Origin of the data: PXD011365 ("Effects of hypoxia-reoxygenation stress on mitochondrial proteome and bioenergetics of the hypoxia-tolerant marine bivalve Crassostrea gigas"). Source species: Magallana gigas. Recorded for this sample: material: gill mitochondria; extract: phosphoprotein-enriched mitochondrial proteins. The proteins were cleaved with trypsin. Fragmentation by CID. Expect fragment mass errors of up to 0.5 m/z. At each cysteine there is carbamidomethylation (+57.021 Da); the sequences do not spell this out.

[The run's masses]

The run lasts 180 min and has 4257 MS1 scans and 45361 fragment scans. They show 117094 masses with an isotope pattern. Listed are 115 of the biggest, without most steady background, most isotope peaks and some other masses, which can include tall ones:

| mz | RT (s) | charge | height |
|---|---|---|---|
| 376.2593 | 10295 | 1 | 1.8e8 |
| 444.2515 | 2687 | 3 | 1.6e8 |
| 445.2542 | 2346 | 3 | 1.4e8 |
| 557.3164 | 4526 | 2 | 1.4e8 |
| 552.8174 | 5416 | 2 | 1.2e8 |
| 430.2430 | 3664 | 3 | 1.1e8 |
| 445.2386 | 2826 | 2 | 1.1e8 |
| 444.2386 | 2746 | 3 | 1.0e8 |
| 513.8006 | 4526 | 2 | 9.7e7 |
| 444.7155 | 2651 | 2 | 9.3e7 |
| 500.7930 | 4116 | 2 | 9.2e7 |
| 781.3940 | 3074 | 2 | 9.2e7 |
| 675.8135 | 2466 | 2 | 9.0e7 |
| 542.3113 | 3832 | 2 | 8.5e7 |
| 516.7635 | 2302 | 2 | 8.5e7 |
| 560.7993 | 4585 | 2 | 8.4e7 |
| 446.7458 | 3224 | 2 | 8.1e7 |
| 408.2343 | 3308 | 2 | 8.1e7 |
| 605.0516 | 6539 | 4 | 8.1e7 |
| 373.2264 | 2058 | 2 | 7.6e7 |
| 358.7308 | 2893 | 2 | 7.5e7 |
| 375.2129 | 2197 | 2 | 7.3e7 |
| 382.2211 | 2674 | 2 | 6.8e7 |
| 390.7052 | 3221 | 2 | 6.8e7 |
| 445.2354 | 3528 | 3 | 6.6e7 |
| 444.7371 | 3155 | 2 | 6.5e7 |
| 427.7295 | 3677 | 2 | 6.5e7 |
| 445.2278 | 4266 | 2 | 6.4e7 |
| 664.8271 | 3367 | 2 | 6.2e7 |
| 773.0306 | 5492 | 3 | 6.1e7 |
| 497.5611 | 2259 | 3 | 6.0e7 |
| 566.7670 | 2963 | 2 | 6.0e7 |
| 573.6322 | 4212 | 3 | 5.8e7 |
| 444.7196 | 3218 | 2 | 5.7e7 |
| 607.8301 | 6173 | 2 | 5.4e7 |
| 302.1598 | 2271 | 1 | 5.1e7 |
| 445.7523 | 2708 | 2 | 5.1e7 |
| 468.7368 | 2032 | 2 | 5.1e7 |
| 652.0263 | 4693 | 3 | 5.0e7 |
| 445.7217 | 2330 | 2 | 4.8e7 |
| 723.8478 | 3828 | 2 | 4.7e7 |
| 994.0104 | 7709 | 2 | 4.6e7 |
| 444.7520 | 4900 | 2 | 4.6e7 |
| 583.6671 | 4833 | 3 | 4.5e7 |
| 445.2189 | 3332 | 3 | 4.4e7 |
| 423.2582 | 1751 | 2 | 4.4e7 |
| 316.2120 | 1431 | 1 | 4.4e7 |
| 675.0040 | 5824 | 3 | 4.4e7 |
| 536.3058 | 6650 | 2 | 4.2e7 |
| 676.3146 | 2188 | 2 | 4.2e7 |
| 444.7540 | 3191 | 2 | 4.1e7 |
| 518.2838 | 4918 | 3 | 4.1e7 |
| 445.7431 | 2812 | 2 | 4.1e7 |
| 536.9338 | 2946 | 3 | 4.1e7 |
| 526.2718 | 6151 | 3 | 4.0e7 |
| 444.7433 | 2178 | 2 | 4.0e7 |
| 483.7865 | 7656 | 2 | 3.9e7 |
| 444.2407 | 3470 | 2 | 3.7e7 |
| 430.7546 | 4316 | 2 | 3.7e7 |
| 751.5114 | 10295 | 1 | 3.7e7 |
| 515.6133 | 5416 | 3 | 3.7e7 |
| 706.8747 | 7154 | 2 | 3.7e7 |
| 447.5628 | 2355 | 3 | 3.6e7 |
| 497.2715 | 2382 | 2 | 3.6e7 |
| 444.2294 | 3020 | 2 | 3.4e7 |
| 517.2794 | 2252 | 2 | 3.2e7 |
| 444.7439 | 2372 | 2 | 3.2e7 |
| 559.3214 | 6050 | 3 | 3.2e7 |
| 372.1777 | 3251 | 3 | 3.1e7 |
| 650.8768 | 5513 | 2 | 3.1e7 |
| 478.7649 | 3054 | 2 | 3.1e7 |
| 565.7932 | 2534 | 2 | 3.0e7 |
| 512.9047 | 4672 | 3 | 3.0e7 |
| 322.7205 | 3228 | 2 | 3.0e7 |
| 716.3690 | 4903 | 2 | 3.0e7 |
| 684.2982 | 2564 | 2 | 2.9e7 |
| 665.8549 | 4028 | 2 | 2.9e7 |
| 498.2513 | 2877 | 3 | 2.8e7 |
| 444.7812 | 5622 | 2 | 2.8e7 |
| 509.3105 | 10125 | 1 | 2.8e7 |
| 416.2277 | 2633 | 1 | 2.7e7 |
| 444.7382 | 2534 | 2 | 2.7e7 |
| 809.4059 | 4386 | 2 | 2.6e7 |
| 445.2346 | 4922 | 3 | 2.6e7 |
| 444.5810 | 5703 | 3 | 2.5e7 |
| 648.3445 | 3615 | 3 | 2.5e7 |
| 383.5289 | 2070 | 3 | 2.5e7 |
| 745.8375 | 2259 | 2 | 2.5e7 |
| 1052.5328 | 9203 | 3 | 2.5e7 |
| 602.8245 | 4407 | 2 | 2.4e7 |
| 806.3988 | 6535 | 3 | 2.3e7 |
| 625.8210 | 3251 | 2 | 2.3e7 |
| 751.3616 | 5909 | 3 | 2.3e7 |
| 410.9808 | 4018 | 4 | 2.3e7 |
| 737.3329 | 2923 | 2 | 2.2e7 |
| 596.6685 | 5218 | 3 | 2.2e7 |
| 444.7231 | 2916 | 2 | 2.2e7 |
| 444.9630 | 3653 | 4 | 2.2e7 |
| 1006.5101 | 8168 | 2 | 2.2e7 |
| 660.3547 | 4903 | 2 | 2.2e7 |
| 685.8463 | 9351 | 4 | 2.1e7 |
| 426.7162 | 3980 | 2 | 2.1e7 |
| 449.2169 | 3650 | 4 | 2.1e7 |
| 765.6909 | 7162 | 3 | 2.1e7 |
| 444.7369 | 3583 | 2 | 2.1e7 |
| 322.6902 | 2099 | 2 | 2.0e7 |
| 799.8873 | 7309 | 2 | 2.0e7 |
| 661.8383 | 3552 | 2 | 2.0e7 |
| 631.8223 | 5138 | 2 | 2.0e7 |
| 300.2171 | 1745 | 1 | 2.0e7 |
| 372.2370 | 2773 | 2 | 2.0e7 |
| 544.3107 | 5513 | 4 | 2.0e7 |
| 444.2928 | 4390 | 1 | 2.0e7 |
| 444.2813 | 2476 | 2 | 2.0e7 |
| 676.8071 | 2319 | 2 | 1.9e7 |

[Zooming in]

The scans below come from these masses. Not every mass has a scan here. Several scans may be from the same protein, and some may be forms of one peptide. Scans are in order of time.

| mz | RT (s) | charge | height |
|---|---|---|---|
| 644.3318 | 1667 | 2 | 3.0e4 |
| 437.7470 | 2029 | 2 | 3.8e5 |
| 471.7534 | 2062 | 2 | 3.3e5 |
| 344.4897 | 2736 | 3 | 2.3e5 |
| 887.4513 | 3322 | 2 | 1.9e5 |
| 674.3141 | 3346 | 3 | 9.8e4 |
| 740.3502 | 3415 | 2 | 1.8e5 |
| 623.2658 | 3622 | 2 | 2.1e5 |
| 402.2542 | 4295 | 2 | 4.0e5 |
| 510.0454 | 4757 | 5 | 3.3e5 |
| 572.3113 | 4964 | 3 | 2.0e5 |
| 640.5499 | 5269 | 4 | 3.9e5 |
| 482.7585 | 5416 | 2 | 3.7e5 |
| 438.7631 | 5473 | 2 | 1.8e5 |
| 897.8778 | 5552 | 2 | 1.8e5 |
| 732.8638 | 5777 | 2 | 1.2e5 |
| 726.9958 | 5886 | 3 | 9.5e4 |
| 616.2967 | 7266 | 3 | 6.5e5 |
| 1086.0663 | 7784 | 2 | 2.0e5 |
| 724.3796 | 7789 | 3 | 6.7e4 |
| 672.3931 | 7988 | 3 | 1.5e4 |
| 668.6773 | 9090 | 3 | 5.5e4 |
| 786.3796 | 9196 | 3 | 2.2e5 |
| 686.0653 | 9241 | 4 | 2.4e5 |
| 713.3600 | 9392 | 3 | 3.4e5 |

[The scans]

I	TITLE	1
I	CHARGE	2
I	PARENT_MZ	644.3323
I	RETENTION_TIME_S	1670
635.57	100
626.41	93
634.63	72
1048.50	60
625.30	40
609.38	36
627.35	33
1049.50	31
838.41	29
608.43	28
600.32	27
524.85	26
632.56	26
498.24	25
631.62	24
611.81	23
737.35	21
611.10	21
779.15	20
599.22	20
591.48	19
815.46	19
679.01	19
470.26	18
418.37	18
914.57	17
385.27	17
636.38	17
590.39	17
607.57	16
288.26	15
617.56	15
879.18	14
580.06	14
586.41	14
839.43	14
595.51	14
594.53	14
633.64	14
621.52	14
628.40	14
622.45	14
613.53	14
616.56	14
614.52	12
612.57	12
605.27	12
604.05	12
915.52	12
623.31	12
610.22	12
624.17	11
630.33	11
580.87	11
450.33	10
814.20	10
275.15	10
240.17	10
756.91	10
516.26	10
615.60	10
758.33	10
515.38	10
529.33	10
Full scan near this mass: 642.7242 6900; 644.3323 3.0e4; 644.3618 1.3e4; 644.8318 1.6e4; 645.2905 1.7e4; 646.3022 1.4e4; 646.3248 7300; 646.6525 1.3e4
Fragment assignments: y5 at 590.39; y6 +F at 737.35; y7 +T at 838.41; y9 +PI at 1048.50; y9++ at 524.85; b2 +(-17.03)-QK at 240.17; b4 +PI at 450.33; precursor-H2O++ at 635.57; y7 isotope at 839.43; y9 isotope at 1049.50
Best hit: (-17.03)-QKPITFEQGEK
Confidence: 0.90
From: Cdc42-like protein (CGI_10000237, K1PJ53, Magallana gigas)

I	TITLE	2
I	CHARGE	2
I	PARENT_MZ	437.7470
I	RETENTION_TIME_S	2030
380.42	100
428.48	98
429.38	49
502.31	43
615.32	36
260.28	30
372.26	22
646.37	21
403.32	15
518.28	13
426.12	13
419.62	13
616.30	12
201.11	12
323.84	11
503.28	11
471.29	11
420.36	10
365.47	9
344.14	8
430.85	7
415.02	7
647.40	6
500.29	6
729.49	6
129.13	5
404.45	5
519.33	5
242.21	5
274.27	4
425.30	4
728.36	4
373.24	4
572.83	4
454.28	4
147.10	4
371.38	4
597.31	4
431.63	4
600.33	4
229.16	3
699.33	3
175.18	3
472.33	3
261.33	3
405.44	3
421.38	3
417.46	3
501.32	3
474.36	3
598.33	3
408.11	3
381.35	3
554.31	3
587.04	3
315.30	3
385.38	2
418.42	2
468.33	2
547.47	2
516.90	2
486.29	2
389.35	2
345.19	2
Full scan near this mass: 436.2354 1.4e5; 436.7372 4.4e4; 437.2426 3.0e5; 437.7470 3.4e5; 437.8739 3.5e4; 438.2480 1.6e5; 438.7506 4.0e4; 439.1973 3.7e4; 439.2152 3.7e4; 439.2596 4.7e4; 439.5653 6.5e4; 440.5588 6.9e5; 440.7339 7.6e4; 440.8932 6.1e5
Fragment assignments: y1 +K at 147.10; y2 +L at 260.28; y3 +E at 389.35; y4 +I at 502.31; b2 +SI at 201.11; b5 +GDI at 486.29; b6 +E at 615.32; b7 +L at 728.36; y1-H2O at 129.13; y2-H2O at 242.21; y3-NH3 at 372.26; y5-NH3 at 600.33; b5-H2O at 468.33; b6-H2O at 597.31; precursor-H2O++ at 428.48; y4 isotope at 503.28; b6 isotope at 616.30
Best hit: SIGDIELK
Confidence: 0.70
From: Protein phosphatase 1K, mitochondrial (CGI_10017274, K1RLB5, Magallana gigas), if the peptide is right

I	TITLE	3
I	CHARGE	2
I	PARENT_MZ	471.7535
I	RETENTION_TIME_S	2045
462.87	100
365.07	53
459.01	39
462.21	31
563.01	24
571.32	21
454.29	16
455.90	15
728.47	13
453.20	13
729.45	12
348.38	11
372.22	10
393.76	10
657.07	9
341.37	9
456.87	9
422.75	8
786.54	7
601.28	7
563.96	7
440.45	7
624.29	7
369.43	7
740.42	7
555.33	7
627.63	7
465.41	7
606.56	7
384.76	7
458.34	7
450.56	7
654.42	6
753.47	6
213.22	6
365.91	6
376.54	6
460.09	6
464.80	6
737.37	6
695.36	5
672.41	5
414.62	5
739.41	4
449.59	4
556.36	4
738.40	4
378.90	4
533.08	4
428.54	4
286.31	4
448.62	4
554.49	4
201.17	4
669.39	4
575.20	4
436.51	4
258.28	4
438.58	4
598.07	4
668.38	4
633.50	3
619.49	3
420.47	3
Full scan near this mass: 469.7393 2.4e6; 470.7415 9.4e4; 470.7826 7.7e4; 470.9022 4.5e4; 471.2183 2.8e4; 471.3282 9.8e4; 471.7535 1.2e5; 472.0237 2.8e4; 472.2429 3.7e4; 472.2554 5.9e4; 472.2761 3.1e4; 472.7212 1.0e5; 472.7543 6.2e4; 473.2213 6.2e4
Fragment assignments: y3 +PKK at 372.22; y4 +S at 459.01; y7 +DPD at 786.54; y7++ at 393.76; b5 at 571.32; b6 +P at 668.38; y2-NH3 at 258.28; y6-NH3 at 654.42; a3 at 341.37; precursor-H2O++ at 462.87; y4 isotope at 460.09
Best hit: RDPDSPKK
Confidence: 0.60
From: Serine/threonine-protein kinase Nek2 (A0A8W8HZA9, Magallana gigas), if the peptide is right

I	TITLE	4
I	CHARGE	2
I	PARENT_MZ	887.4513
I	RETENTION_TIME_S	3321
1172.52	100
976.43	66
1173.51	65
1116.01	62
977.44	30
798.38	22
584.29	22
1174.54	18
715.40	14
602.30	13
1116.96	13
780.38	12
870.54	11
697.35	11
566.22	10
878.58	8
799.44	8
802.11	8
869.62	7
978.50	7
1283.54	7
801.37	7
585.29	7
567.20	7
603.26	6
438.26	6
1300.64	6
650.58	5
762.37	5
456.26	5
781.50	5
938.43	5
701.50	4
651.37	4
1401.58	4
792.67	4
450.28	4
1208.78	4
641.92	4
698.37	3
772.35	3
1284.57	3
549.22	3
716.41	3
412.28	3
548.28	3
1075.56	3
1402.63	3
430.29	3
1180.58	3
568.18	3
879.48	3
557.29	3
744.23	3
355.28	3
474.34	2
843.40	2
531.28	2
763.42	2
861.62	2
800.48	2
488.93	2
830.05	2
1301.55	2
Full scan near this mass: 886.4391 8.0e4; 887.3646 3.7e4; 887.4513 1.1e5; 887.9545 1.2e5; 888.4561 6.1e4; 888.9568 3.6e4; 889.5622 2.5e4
Fragment assignments: y4 at 450.28; y5 +V at 549.22; y9 at 976.43; y10 +V at 1075.56; y11 +P at 1172.52; y12 +Q at 1300.64; y13 +T at 1401.58; y13++ at 701.50; y15++ +SL at 801.37; b5 at 474.34; b6 +Q at 602.30; b8 +PV at 798.38; y5-H2O at 531.28; y12-NH3 at 1283.54; b4-H2O at 355.28; b5-H2O at 456.26; b6-H2O at 584.29; b8-H2O at 780.38; precursor-H2O++ at 878.58; b6 isotope at 603.26; b8 isotope at 799.44; y9 isotope at 977.44; y11 isotope at 1173.51; y12-NH3 isotope at 1284.57; y12 isotope at 1301.55; y13 isotope at 1402.63
Best hit: TASLTQPVPNDTVTSSR
Confidence: 0.99
From: WSC domain-containing protein (A0A8W8MIA7, Magallana gigas)

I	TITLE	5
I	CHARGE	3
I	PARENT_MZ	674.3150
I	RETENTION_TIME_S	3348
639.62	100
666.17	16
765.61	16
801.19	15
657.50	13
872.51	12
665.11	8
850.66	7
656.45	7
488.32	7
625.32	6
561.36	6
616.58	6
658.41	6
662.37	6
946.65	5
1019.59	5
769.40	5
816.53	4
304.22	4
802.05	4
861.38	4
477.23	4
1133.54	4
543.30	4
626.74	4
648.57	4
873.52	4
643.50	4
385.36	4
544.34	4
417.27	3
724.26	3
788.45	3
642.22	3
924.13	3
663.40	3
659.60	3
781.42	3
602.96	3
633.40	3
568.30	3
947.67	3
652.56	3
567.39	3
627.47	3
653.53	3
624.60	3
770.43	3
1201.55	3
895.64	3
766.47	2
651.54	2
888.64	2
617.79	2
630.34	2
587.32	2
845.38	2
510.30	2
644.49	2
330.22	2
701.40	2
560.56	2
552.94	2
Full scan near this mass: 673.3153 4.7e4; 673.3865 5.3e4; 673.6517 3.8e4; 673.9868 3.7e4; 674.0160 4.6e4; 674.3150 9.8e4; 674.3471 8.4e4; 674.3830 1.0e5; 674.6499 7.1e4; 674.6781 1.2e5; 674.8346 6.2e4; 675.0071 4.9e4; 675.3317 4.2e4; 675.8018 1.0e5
Fragment assignments: no assignments
Best hit: no reliable match

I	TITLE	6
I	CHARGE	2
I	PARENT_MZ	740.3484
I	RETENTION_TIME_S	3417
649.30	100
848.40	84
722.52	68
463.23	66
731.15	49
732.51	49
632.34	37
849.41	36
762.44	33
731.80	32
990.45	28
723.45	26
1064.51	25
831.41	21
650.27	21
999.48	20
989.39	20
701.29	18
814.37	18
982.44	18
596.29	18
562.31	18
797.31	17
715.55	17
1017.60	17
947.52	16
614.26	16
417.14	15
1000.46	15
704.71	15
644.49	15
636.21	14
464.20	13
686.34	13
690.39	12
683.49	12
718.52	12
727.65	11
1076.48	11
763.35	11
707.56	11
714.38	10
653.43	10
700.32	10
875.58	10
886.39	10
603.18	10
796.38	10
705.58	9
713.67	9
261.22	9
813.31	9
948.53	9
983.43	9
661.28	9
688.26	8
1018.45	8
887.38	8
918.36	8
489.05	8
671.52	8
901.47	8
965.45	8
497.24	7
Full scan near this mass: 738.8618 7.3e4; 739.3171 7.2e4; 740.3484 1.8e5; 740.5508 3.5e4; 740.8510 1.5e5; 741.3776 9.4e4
Fragment assignments: y2 +NK at 261.22; y4 +SD at 463.23; y5 +V at 562.31; y6 +S at 649.30; y7 +L at 762.44; y8 +L at 875.58; y12++ at 653.43; b8 at 831.41; b9 +S at 918.36; b10 +V at 1017.60; y6-NH3 at 632.34; b7-H2O at 700.32; b7-NH3 at 701.29; b8-H2O at 813.31; b8-NH3 at 814.37; b9-NH3 at 901.47; b10-H2O at 999.48; y10 or a11 at 1076.48; precursor-H2O++ at 731.15; y4 isotope at 464.20; y6 isotope at 650.27; y7 isotope at 763.35; b10 isotope at 1018.45
Best hit: SSDNSNLLSVSDNK
Confidence: 0.99
From: NCK-interacting protein with SH3 domain (CGI_10018668, K1QU17, Magallana gigas)

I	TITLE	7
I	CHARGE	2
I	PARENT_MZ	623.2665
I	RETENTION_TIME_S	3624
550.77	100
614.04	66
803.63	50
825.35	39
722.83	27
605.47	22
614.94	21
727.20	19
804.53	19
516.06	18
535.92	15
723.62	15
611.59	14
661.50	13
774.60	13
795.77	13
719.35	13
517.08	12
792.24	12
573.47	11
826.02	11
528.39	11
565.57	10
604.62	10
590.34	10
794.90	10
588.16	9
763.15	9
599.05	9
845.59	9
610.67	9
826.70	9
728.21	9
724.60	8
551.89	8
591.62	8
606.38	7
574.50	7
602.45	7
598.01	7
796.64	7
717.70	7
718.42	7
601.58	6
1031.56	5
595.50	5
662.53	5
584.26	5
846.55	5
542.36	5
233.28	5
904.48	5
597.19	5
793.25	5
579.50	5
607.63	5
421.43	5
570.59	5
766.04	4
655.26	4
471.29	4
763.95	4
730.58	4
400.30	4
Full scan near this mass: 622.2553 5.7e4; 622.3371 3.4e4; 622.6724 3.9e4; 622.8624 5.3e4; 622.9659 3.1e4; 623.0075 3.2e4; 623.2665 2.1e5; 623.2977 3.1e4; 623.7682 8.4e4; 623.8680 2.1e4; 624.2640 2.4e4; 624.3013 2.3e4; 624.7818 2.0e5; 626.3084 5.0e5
Fragment assignments: no assignments
Best hit: no reliable match

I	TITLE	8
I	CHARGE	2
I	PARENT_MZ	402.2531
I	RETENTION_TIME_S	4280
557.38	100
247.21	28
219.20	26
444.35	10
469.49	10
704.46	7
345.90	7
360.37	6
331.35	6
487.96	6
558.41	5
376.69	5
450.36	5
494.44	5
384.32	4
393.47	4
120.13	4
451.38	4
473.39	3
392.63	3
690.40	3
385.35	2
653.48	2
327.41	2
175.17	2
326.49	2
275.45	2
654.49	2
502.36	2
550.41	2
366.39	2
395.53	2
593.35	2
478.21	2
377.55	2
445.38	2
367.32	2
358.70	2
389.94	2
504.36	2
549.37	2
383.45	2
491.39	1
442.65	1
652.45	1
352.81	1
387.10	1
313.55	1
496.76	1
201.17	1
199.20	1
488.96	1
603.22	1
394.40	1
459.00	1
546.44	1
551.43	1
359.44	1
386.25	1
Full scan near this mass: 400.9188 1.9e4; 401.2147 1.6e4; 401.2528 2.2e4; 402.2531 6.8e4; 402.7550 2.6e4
Fragment assignments: y3 +PSK at 331.35; y4 +I at 444.35; y5 +L at 557.38; y6 +F at 704.46; b2 +VF at 247.21; b3 +L at 360.37; b4 +I at 473.39; a2 at 219.20; precursor-H2O++ at 393.47; F immonium at 120.13; y4 isotope at 445.38; y5 isotope at 558.41
Best hit: VFLIPSK
Confidence: 0.80
From: Nicastrin (A0A8W8LG29, Magallana gigas), if the peptide is right

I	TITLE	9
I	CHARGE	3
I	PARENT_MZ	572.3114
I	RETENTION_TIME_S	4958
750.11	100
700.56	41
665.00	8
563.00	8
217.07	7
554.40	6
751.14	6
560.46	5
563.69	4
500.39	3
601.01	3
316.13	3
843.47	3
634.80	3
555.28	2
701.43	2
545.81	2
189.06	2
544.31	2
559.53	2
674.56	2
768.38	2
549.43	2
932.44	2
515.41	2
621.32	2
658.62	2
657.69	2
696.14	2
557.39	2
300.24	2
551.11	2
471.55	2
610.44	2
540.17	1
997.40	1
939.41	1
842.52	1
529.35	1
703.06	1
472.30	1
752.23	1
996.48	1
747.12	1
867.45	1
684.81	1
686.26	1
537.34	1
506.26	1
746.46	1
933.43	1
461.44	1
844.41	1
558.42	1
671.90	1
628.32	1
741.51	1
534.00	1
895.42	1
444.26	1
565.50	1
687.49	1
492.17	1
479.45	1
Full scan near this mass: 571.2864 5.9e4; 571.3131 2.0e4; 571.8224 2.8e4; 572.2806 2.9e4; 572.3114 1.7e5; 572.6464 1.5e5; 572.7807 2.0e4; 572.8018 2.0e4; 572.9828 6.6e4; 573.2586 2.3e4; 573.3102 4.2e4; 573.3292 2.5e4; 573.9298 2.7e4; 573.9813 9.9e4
Fragment assignments: y9++ at 544.31; y10++ +L at 601.01; y11++ +Q at 665.00; y12++ +A at 700.56; y13++ +V at 750.11; y13+++ at 500.39; b2 +SE at 217.07; b3 +V at 316.13; a2 at 189.06
Best hit: SEVAQLEAEKQELLK
Confidence: 0.99
From: ODAD1 central coiled coil region domain-containing protein (A0A8W8KED1, Magallana gigas)

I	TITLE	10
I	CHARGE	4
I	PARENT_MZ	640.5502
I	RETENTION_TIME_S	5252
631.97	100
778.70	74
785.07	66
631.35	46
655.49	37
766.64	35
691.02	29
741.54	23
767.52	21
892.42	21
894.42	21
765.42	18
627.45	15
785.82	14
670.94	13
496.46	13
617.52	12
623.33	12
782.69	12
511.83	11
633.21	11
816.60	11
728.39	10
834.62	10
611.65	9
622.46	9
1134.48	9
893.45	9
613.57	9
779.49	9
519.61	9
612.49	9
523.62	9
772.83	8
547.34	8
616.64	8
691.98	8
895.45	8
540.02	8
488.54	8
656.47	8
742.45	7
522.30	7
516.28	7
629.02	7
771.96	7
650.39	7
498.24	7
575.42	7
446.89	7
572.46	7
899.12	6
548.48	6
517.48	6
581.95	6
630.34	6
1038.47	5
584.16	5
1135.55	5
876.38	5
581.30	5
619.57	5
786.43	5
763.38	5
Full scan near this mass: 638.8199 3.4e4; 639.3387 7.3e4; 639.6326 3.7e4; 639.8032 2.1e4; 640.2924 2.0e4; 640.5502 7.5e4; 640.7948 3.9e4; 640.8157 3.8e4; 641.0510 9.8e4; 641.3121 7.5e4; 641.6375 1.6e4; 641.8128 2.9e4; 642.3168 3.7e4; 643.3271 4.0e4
Fragment assignments: y9++ at 547.34; y11++ +SE at 655.49; y12++ +A at 691.02; y13++ +T at 741.54; y14++ +S at 785.07; y15++ +V at 834.62; y16++ +E at 899.12; y20+++ at 778.70; b6 at 763.38; b7 +E at 892.42; b20-H2O++ at 1134.48; b7 isotope at 893.45
Best hit: ILCTFQEVSTASEDDLSHDHVR
Confidence: 0.90
From: NCK-interacting protein with SH3 domain (CGI_10018668, K1QU17, Magallana gigas)

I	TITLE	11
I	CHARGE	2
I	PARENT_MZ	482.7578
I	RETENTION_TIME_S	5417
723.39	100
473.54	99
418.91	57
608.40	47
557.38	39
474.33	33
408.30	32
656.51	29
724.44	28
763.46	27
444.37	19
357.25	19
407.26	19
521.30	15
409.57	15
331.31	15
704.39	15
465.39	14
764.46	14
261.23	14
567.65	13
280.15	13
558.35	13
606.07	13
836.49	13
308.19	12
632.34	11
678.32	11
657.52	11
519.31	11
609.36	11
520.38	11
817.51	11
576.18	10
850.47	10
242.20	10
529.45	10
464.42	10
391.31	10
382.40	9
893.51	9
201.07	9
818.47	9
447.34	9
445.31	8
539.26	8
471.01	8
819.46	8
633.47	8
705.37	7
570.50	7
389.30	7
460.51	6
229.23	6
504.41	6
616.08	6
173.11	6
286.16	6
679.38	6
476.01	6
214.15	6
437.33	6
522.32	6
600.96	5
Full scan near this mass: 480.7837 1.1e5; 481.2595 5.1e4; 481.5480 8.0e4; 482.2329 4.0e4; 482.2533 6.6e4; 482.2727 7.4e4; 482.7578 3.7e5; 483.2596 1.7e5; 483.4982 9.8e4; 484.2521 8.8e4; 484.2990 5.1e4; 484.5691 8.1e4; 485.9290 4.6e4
Fragment assignments: y2 +NK at 261.23; y3 +F at 408.30; y4 +L at 521.30; y5 +S at 608.40; y6 +D at 723.39; y7 +I at 836.49; y7++ at 418.91; y8 +G at 893.51; y8++ at 447.34; b3 +AGI at 242.20; b4 +D at 357.25; b5 +S at 444.37; b6 +L at 557.38; b7 +F at 704.39; y4-NH3 at 504.41; b6-H2O at 539.26; a3 at 214.15; precursor-H2O++ at 473.54; y4 isotope at 522.32; b6 isotope at 558.35; y5 isotope at 609.36; y6 isotope at 724.44
Best hit: AGIDSLFNK
Confidence: 0.99
From: ODAD1 central coiled coil region domain-containing protein (A0A8W8KED1, Magallana gigas)

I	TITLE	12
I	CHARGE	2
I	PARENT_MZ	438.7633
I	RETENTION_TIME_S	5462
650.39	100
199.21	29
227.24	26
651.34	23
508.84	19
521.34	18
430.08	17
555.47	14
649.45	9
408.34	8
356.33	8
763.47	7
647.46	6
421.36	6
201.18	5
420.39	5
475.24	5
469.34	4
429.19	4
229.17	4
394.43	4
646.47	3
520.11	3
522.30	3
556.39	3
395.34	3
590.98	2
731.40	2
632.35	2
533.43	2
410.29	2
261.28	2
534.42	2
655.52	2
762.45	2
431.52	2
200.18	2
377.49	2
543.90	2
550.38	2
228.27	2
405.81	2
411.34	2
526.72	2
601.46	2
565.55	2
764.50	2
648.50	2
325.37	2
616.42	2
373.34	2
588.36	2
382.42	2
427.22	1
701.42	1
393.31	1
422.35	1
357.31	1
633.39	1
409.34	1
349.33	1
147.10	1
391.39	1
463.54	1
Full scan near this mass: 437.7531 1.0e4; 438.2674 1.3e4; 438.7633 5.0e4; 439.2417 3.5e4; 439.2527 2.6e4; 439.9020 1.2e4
Fragment assignments: y3 +FNK at 408.34; y4 +I at 521.34; y5 +E at 650.39; y6 +L at 763.47; b2 +LL at 227.24; b3 +E at 356.33; b4 +I at 469.34; y5-H2O at 632.35; a2 at 199.21; precursor-H2O++ at 430.08; b3 isotope at 357.31; y3 isotope at 409.34; y4 isotope at 522.30; y5 isotope at 651.34; y6 isotope at 764.50
Best hit: LLEIFNK
Confidence: 0.99
From: NCK-interacting protein with SH3 domain (CGI_10018668, K1QU17, Magallana gigas)

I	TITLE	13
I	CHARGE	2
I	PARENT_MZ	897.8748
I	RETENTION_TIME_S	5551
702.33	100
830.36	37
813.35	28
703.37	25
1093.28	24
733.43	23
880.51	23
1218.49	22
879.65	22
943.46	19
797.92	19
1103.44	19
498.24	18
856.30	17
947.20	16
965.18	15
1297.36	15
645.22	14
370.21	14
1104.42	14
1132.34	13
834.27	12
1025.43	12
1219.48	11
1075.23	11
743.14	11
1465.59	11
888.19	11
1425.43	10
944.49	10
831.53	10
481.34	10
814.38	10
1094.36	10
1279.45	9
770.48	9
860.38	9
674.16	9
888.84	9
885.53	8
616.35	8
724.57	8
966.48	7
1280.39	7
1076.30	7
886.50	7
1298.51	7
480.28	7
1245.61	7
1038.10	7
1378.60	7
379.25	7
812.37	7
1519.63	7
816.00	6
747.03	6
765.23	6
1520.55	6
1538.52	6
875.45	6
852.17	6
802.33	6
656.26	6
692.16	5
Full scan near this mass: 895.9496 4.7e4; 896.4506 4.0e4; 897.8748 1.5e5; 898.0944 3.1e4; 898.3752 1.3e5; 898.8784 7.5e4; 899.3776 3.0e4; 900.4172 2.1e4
Fragment assignments: no assignments
Best hit: unknown

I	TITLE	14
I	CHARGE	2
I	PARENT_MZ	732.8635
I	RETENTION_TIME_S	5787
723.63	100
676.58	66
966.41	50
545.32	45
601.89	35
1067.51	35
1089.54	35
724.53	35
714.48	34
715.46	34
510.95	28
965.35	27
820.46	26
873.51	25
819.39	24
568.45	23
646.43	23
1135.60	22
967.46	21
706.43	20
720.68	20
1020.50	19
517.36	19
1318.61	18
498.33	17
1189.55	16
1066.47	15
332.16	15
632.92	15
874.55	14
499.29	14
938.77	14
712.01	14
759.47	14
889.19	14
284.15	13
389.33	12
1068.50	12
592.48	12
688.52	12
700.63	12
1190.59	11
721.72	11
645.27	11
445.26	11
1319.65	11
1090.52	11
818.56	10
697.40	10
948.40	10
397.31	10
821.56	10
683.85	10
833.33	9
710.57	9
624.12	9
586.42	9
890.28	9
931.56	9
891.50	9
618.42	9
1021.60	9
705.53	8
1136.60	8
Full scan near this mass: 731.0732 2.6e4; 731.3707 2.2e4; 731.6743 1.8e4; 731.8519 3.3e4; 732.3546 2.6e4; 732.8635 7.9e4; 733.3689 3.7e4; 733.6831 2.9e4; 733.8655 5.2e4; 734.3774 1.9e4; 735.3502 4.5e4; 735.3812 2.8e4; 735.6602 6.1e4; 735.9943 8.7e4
Fragment assignments: y3 +LEK at 389.33; y4 +K at 517.36; y5 +E at 646.43; y6 +L at 759.47; y7 +N at 873.51; y8 +F at 1020.50; y8++ at 510.95; y9 +D at 1135.60; y9++ at 568.45; y10++ +E at 632.92; y11++ +S at 676.58; b4 at 445.26; b6 +FN at 706.43; b7 +L at 819.39; b8 +E at 948.40; b10 +KL at 1189.55; b11 +E at 1318.61; precursor-H2O++ at 723.63; y7 isotope at 874.55; y8 isotope at 1021.60; y9 isotope at 1136.60; b10 isotope at 1190.59; b11 isotope at 1319.65
Best hit: (+42.01)-ASEDFNLEKLEK
Confidence: 0.99
From: GLTP domain-containing protein (CGI_10026016, K1R0U1, Magallana gigas)

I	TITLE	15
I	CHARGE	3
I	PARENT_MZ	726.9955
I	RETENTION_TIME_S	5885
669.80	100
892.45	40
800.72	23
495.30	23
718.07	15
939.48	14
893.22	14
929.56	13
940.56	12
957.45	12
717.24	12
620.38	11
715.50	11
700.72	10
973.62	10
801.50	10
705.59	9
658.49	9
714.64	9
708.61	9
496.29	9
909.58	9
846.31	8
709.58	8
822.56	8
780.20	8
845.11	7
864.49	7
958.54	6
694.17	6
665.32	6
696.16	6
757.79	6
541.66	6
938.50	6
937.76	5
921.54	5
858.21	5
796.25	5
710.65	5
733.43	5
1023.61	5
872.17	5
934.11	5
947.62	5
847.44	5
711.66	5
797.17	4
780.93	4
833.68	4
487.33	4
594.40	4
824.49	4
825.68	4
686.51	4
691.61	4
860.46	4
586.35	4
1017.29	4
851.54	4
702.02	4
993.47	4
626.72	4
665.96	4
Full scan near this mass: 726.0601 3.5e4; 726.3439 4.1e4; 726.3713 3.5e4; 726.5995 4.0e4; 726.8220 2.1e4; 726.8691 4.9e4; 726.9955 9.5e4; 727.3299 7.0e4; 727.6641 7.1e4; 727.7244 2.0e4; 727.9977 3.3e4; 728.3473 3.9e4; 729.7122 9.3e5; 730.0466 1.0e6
Fragment assignments: y6 at 620.38; y7 +L at 733.43; y8 +M at 864.49; y9 +E at 993.47; b6 at 665.32; b11++ at 658.49; b15++ at 909.58; b17++ +GA at 973.62; y8-H2O at 846.31
Best hit: TGYDVEKTEYEMLEEGASK
Confidence: 0.99
From: Dynactin subunit 2 (A0A8W8MFQ6, Magallana gigas)

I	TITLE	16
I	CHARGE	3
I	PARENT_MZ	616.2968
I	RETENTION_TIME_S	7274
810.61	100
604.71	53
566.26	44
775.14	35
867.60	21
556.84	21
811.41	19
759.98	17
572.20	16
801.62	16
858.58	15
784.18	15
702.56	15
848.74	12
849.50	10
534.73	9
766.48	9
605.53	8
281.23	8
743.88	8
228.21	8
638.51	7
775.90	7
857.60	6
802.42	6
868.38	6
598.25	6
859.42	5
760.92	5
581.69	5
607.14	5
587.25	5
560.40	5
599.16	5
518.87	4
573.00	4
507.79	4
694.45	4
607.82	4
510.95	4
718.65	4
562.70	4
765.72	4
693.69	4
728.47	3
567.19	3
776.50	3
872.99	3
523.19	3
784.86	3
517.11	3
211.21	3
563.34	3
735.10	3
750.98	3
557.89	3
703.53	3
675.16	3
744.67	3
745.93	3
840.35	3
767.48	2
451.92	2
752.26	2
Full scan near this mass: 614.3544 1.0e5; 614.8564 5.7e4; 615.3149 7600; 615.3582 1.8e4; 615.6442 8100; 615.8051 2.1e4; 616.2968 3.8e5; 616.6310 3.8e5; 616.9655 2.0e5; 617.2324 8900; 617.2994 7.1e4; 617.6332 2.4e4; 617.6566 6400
Fragment assignments: y2 +FD at 281.23; y7++ at 451.92; y9++ +PL at 556.84; y10++ +Y at 638.51; y11++ +Q at 702.56; y12++ +D at 759.98; y13++ +T at 810.61; y14++ +N at 867.60; b2 +LN at 228.21; b13++ at 784.18; y13-H2O++ at 801.62; y14-H2O++ at 858.58; b13-H2O++ at 775.14; b14-H2O++ at 848.74; b5 or b14+++ at 572.20
Best hit: LNTDQYPLHFHSLFD
Confidence: 0.99
From: NADH dehydrogenase [ubiquinone] 1 alpha subcomplex subunit 8 (CGI_10012428, K1RNS1, Magallana gigas)

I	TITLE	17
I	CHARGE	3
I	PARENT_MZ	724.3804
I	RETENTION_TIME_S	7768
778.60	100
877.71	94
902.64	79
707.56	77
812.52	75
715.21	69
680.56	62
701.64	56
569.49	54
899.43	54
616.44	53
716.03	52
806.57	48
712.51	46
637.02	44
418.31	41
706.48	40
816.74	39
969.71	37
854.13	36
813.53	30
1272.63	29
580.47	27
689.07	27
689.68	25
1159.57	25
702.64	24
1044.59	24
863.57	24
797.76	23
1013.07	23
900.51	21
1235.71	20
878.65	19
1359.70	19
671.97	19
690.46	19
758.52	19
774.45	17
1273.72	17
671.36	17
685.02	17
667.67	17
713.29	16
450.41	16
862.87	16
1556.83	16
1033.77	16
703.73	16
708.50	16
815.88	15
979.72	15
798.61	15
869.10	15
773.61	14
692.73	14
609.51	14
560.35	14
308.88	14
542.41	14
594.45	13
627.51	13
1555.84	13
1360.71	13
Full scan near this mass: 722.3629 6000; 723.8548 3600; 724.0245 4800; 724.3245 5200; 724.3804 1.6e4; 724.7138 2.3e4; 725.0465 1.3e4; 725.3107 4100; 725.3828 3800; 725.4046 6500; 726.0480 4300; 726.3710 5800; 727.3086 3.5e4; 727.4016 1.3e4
Fragment assignments: y4 at 418.31; y6 +PT at 616.44; y6++ at 308.88; y7 +V at 715.21; y8 +P at 812.52; y9 +S at 899.43; y9++ at 450.41; y13++ at 685.02; y15++ +DQ at 806.57; y16++ +I at 862.87; b5 at 560.35; b8 +DQV at 902.64; b10 +QE at 1159.57; b10++ at 580.47; b11 +I at 1272.63; b11++ at 637.02; b12 +S at 1359.70; b12++ at 680.56; b14 +PV at 1555.84; b14++ at 778.60; b16++ +PT at 877.71; b18++ +PS at 969.71; b19++ +K at 1033.77; b5-H2O at 542.41; b12-H2O++ at 671.36; y8 isotope at 813.53; y9 isotope at 900.51; b11 isotope at 1273.72; b12 isotope at 1360.71; b14 isotope at 1556.83
Best hit: EFGLIDQVQEISPVPTPSKS
Confidence: 0.99
From: ATP-dependent Clp protease proteolytic subunit (A0A8W8NZ67, Magallana gigas)

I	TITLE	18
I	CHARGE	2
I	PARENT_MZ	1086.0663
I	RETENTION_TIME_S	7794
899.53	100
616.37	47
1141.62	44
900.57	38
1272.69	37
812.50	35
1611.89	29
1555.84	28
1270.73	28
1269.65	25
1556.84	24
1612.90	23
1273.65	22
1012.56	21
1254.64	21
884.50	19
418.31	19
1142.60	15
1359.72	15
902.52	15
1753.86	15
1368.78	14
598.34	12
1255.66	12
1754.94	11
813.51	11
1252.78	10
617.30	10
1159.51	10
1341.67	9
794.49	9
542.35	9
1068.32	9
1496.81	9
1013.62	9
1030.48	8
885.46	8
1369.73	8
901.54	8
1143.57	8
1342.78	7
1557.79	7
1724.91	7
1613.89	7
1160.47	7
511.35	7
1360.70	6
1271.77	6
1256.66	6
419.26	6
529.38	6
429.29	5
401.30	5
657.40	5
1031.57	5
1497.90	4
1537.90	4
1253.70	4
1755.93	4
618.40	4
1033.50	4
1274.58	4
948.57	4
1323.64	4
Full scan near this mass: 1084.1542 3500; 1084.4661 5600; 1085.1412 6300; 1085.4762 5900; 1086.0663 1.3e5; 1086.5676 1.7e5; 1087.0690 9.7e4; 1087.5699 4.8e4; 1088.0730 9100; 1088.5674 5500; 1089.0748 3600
The same neutral mass as scan 17, at another charge and at about the same time. Shared peaks include that scan's b10, b11, b12, b14, y4, y6, y8 and y9.
Fragment assignments: y4 at 418.31; y6 +PT at 616.37; y8 +PV at 812.50; y9 +S at 899.53; y11 +EI at 1141.62; y12 +Q at 1269.65; y13 +V at 1368.78; y14 +Q at 1496.81; y15 +D at 1611.89; y16 +I at 1724.91; b8 at 902.52; b9 +Q at 1030.48; b10 +E at 1159.51; b11 +I at 1272.69; b12 +S at 1359.72; b14 +PV at 1555.84; b16 +PT at 1753.86; y4-NH3 at 401.30; y6-H2O at 598.34; y8-H2O at 794.49; b4-H2O at 429.29; b5-H2O at 542.35; b6-H2O at 657.40; b8-H2O at 884.50; b11-H2O at 1254.64; b12-H2O at 1341.67; b14-H2O at 1537.90; b9-H2O or y10 at 1012.56; y6 isotope at 617.30; y8 isotope at 813.51; y9 isotope at 900.57; b9 isotope at 1031.57; b10 isotope at 1160.47; b11 isotope at 1273.65; b12 isotope at 1360.70; y13 isotope at 1369.73; y14 isotope at 1497.90; b14 isotope at 1556.84; y15 isotope at 1612.90; b16 isotope at 1754.94
Best hit: EFGLIDQVQEISPVPTPSKS
Confidence: 0.99
From: ATP-dependent Clp protease proteolytic subunit (A0A8W8NZ67, Magallana gigas)

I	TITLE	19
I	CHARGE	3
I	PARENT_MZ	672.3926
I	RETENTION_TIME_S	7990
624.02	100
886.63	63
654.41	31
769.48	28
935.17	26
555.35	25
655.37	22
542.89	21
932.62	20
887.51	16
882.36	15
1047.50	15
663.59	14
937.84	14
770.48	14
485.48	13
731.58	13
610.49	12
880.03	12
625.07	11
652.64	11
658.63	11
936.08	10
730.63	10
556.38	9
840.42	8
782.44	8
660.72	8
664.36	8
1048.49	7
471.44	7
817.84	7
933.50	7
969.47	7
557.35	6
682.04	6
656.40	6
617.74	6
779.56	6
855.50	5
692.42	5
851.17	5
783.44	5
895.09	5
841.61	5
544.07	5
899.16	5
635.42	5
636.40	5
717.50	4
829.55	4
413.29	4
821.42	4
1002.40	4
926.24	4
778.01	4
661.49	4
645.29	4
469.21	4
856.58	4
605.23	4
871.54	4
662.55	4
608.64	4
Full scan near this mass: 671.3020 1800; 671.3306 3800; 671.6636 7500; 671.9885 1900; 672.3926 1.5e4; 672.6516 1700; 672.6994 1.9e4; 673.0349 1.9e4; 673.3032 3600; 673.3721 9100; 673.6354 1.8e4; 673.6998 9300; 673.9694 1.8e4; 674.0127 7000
Fragment assignments: no assignments
Best hit: no confident match

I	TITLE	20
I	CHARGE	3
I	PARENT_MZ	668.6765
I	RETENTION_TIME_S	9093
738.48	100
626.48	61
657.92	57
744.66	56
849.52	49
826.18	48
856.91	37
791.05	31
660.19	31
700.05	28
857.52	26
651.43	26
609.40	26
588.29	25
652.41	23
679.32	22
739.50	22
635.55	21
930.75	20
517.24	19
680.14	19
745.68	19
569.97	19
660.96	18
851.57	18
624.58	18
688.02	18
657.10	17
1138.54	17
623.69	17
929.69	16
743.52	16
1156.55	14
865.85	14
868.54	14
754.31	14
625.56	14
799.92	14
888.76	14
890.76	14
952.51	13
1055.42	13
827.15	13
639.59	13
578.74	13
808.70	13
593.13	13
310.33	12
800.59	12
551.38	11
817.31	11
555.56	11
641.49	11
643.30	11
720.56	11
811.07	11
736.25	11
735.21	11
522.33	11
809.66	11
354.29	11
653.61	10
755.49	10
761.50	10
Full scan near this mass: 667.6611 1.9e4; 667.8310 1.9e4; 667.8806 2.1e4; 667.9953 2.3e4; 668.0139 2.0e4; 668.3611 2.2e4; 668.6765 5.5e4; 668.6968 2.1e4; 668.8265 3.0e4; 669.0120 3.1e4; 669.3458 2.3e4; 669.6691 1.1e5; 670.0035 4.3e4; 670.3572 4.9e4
Fragment assignments: y6 at 754.31; y7 +N at 868.54; y9++ +QL at 555.56; y10++ +H at 623.69; y11++ +Q at 688.02; y12++ +L at 744.66; y13++ +Y at 826.18; y14++ +E at 890.76; b3 +(-17.03)-QLE at 354.29; b4 +Y at 517.24; b13++ at 808.70; b15++ +LE at 929.69
Best hit: (-17.03)-QLEYLQHQLNDLHLEK
Confidence: 0.99
From: Dynactin subunit 2 (A0A8W8MFQ6, Magallana gigas)

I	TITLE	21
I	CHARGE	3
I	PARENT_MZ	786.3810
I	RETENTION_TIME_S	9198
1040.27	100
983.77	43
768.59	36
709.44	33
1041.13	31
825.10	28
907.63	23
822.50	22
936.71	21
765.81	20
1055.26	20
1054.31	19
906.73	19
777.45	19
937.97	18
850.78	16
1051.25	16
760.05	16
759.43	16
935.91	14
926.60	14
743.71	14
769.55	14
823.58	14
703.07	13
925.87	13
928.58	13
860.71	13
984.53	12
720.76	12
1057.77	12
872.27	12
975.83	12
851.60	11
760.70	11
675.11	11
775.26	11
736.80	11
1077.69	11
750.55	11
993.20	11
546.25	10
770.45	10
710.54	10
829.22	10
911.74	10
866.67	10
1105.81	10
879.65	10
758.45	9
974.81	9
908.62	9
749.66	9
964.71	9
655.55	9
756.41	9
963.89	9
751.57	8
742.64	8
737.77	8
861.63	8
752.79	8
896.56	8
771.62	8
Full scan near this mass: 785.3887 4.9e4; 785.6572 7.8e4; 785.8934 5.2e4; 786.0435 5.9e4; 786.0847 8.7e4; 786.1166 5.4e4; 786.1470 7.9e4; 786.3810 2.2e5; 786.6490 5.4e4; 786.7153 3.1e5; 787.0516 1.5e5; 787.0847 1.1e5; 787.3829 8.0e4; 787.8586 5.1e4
Fragment assignments: y5 at 546.25; y6 +Y at 709.44; y7 +L at 822.50; y13++ at 675.11; y14++ +H at 743.71; y16++ +FS at 860.71; y18++ +DM at 983.77; y19++ +I at 1040.27; y20++ +M at 1105.81; b14++ at 768.59; b15++ +L at 825.10; b16++ +Y at 906.73; y6 isotope at 710.54; y7 isotope at 823.58
Best hit: FMIDMFSHPGTASLLYVNDAK
Confidence: 0.99
From: NCK-interacting protein with SH3 domain (CGI_10018668, K1QU17, Magallana gigas)

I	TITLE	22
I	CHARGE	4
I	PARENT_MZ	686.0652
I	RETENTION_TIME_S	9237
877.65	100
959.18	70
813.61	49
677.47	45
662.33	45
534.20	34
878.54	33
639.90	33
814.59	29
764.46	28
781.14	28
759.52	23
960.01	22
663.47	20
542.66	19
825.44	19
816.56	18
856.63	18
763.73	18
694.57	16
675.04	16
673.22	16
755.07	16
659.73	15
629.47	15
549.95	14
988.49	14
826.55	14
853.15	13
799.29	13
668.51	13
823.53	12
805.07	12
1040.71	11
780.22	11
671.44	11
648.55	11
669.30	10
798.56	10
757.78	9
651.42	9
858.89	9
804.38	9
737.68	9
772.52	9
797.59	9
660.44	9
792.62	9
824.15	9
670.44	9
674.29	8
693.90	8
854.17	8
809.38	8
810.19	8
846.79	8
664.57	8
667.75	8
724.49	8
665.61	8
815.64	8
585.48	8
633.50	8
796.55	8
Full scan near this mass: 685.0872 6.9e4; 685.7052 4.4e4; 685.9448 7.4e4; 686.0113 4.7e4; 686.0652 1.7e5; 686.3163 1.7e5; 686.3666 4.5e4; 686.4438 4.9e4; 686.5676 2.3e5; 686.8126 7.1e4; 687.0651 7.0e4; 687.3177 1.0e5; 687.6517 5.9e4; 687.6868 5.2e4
Fragment assignments: no assignments
Best hit: unassigned

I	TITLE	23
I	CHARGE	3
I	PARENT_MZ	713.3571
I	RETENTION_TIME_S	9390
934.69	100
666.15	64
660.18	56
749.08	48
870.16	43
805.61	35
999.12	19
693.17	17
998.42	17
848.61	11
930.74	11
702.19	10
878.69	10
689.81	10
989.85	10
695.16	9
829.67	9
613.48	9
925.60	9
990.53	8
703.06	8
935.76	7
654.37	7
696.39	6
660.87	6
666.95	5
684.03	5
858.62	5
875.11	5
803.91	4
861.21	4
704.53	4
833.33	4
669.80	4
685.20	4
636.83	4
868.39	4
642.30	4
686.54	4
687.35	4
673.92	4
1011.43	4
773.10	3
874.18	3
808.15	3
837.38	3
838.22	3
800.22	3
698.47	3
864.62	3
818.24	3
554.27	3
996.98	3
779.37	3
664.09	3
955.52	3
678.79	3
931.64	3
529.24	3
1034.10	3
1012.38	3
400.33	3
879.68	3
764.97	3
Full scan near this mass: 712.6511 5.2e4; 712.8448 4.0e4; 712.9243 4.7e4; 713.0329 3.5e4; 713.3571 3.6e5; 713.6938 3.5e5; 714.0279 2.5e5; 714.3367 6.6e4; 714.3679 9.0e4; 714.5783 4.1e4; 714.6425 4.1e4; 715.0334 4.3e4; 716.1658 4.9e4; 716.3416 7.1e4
Fragment assignments: y6 at 779.37; y8 +MT at 1011.43; y10++ +VD at 613.48; y13++ +ASI at 749.08; y14++ +L at 805.61; y15++ +E at 870.16; y16++ +E at 934.69; y17++ +Q at 998.42; y18++ +A at 1034.10; y18+++ at 689.81; b4 at 400.33; b5 +E at 529.24; b6 +L at 642.30; y16-H2O++ at 925.60; y5 or y17+++ at 666.15
Best hit: AAQEELASIVDMTLEDFKK
Confidence: 0.90
From: Metalloendopeptidase (CGI_10013133, K1RCS8, Magallana gigas)

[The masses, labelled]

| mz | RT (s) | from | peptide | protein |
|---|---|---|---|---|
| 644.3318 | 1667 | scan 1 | (-17.03)-QKPITFEQGEK | Cdc42-like protein (K1PJ53) |
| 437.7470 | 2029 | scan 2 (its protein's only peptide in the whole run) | SIGDIELK (uncertain) | Protein phosphatase 1K, mitochondrial (K1RLB5), if the peptide is right (rests on one peptide) |
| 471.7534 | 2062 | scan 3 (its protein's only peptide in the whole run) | RDPDSPKK (uncertain) | Serine/threonine-protein kinase Nek2 (A0A8W8HZA9), if the peptide is right (rests on one peptide) |
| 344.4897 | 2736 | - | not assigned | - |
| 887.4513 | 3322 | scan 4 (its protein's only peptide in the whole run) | TASLTQPVPNDTVTSSR | WSC domain-containing protein (A0A8W8MIA7) (rests on one peptide) |
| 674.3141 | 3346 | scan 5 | not assigned | - |
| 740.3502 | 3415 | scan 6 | SSDNSNLLSVSDNK | NCK-interacting protein with SH3 domain (K1QU17) |
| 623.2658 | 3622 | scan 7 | not assigned | - |
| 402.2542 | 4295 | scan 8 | VFLIPSK (uncertain) | Nicastrin (A0A8W8LG29), if the peptide is right |
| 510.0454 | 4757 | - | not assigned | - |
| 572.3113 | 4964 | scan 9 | SEVAQLEAEKQELLK | ODAD1 central coiled coil region domain-containing protein (A0A8W8KED1) |
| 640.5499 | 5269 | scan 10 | ILCTFQEVSTASEDDLSHDHVR | NCK-interacting protein with SH3 domain (K1QU17) |
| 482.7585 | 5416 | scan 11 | AGIDSLFNK | ODAD1 central coiled coil region domain-containing protein (A0A8W8KED1) |
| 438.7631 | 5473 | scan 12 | LLEIFNK | NCK-interacting protein with SH3 domain (K1QU17) |
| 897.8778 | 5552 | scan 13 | not assigned | - |
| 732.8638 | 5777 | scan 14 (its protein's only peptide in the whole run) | (+42.01)-ASEDFNLEKLEK | GLTP domain-containing protein (K1R0U1) (rests on one peptide) |
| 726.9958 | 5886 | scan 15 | TGYDVEKTEYEMLEEGASK | Dynactin subunit 2 (A0A8W8MFQ6) |
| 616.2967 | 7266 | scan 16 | LNTDQYPLHFHSLFD | NADH dehydrogenase [ubiquinone] 1 alpha subcomplex subunit 8 (K1RNS1) |
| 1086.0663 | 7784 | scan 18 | EFGLIDQVQEISPVPTPSKS | ATP-dependent Clp protease proteolytic subunit (A0A8W8NZ67) |
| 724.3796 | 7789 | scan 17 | EFGLIDQVQEISPVPTPSKS | ATP-dependent Clp protease proteolytic subunit (A0A8W8NZ67) |
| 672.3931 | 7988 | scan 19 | not assigned | - |
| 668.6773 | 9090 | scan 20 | (-17.03)-QLEYLQHQLNDLHLEK | Dynactin subunit 2 (A0A8W8MFQ6) |
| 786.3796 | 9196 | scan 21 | FMIDMFSHPGTASLLYVNDAK | NCK-interacting protein with SH3 domain (K1QU17) |
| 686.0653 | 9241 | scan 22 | not assigned | - |
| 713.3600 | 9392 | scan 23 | AAQEELASIVDMTLEDFKK | Metalloendopeptidase (K1RCS8) |

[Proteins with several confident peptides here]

- Scans 6, 10, 12 and 21: 4 peptides of NCK-interacting protein with SH3 domain (CGI_10018668, K1QU17, Magallana gigas). These scans cover residues 289-302, 387-408, 617-623 and 644-664 of its 743 residues.
- Scans 9 and 11: 2 peptides of ODAD1 central coiled coil region domain-containing protein (A0A8W8KED1, Magallana gigas). These scans cover residues 78-92 and 432-440 of its 667 residues.
- Scans 15 and 20: 2 peptides of Dynactin subunit 2 (A0A8W8MFQ6, Magallana gigas). These scans cover residues 166-184 and 230-245 of its 487 residues.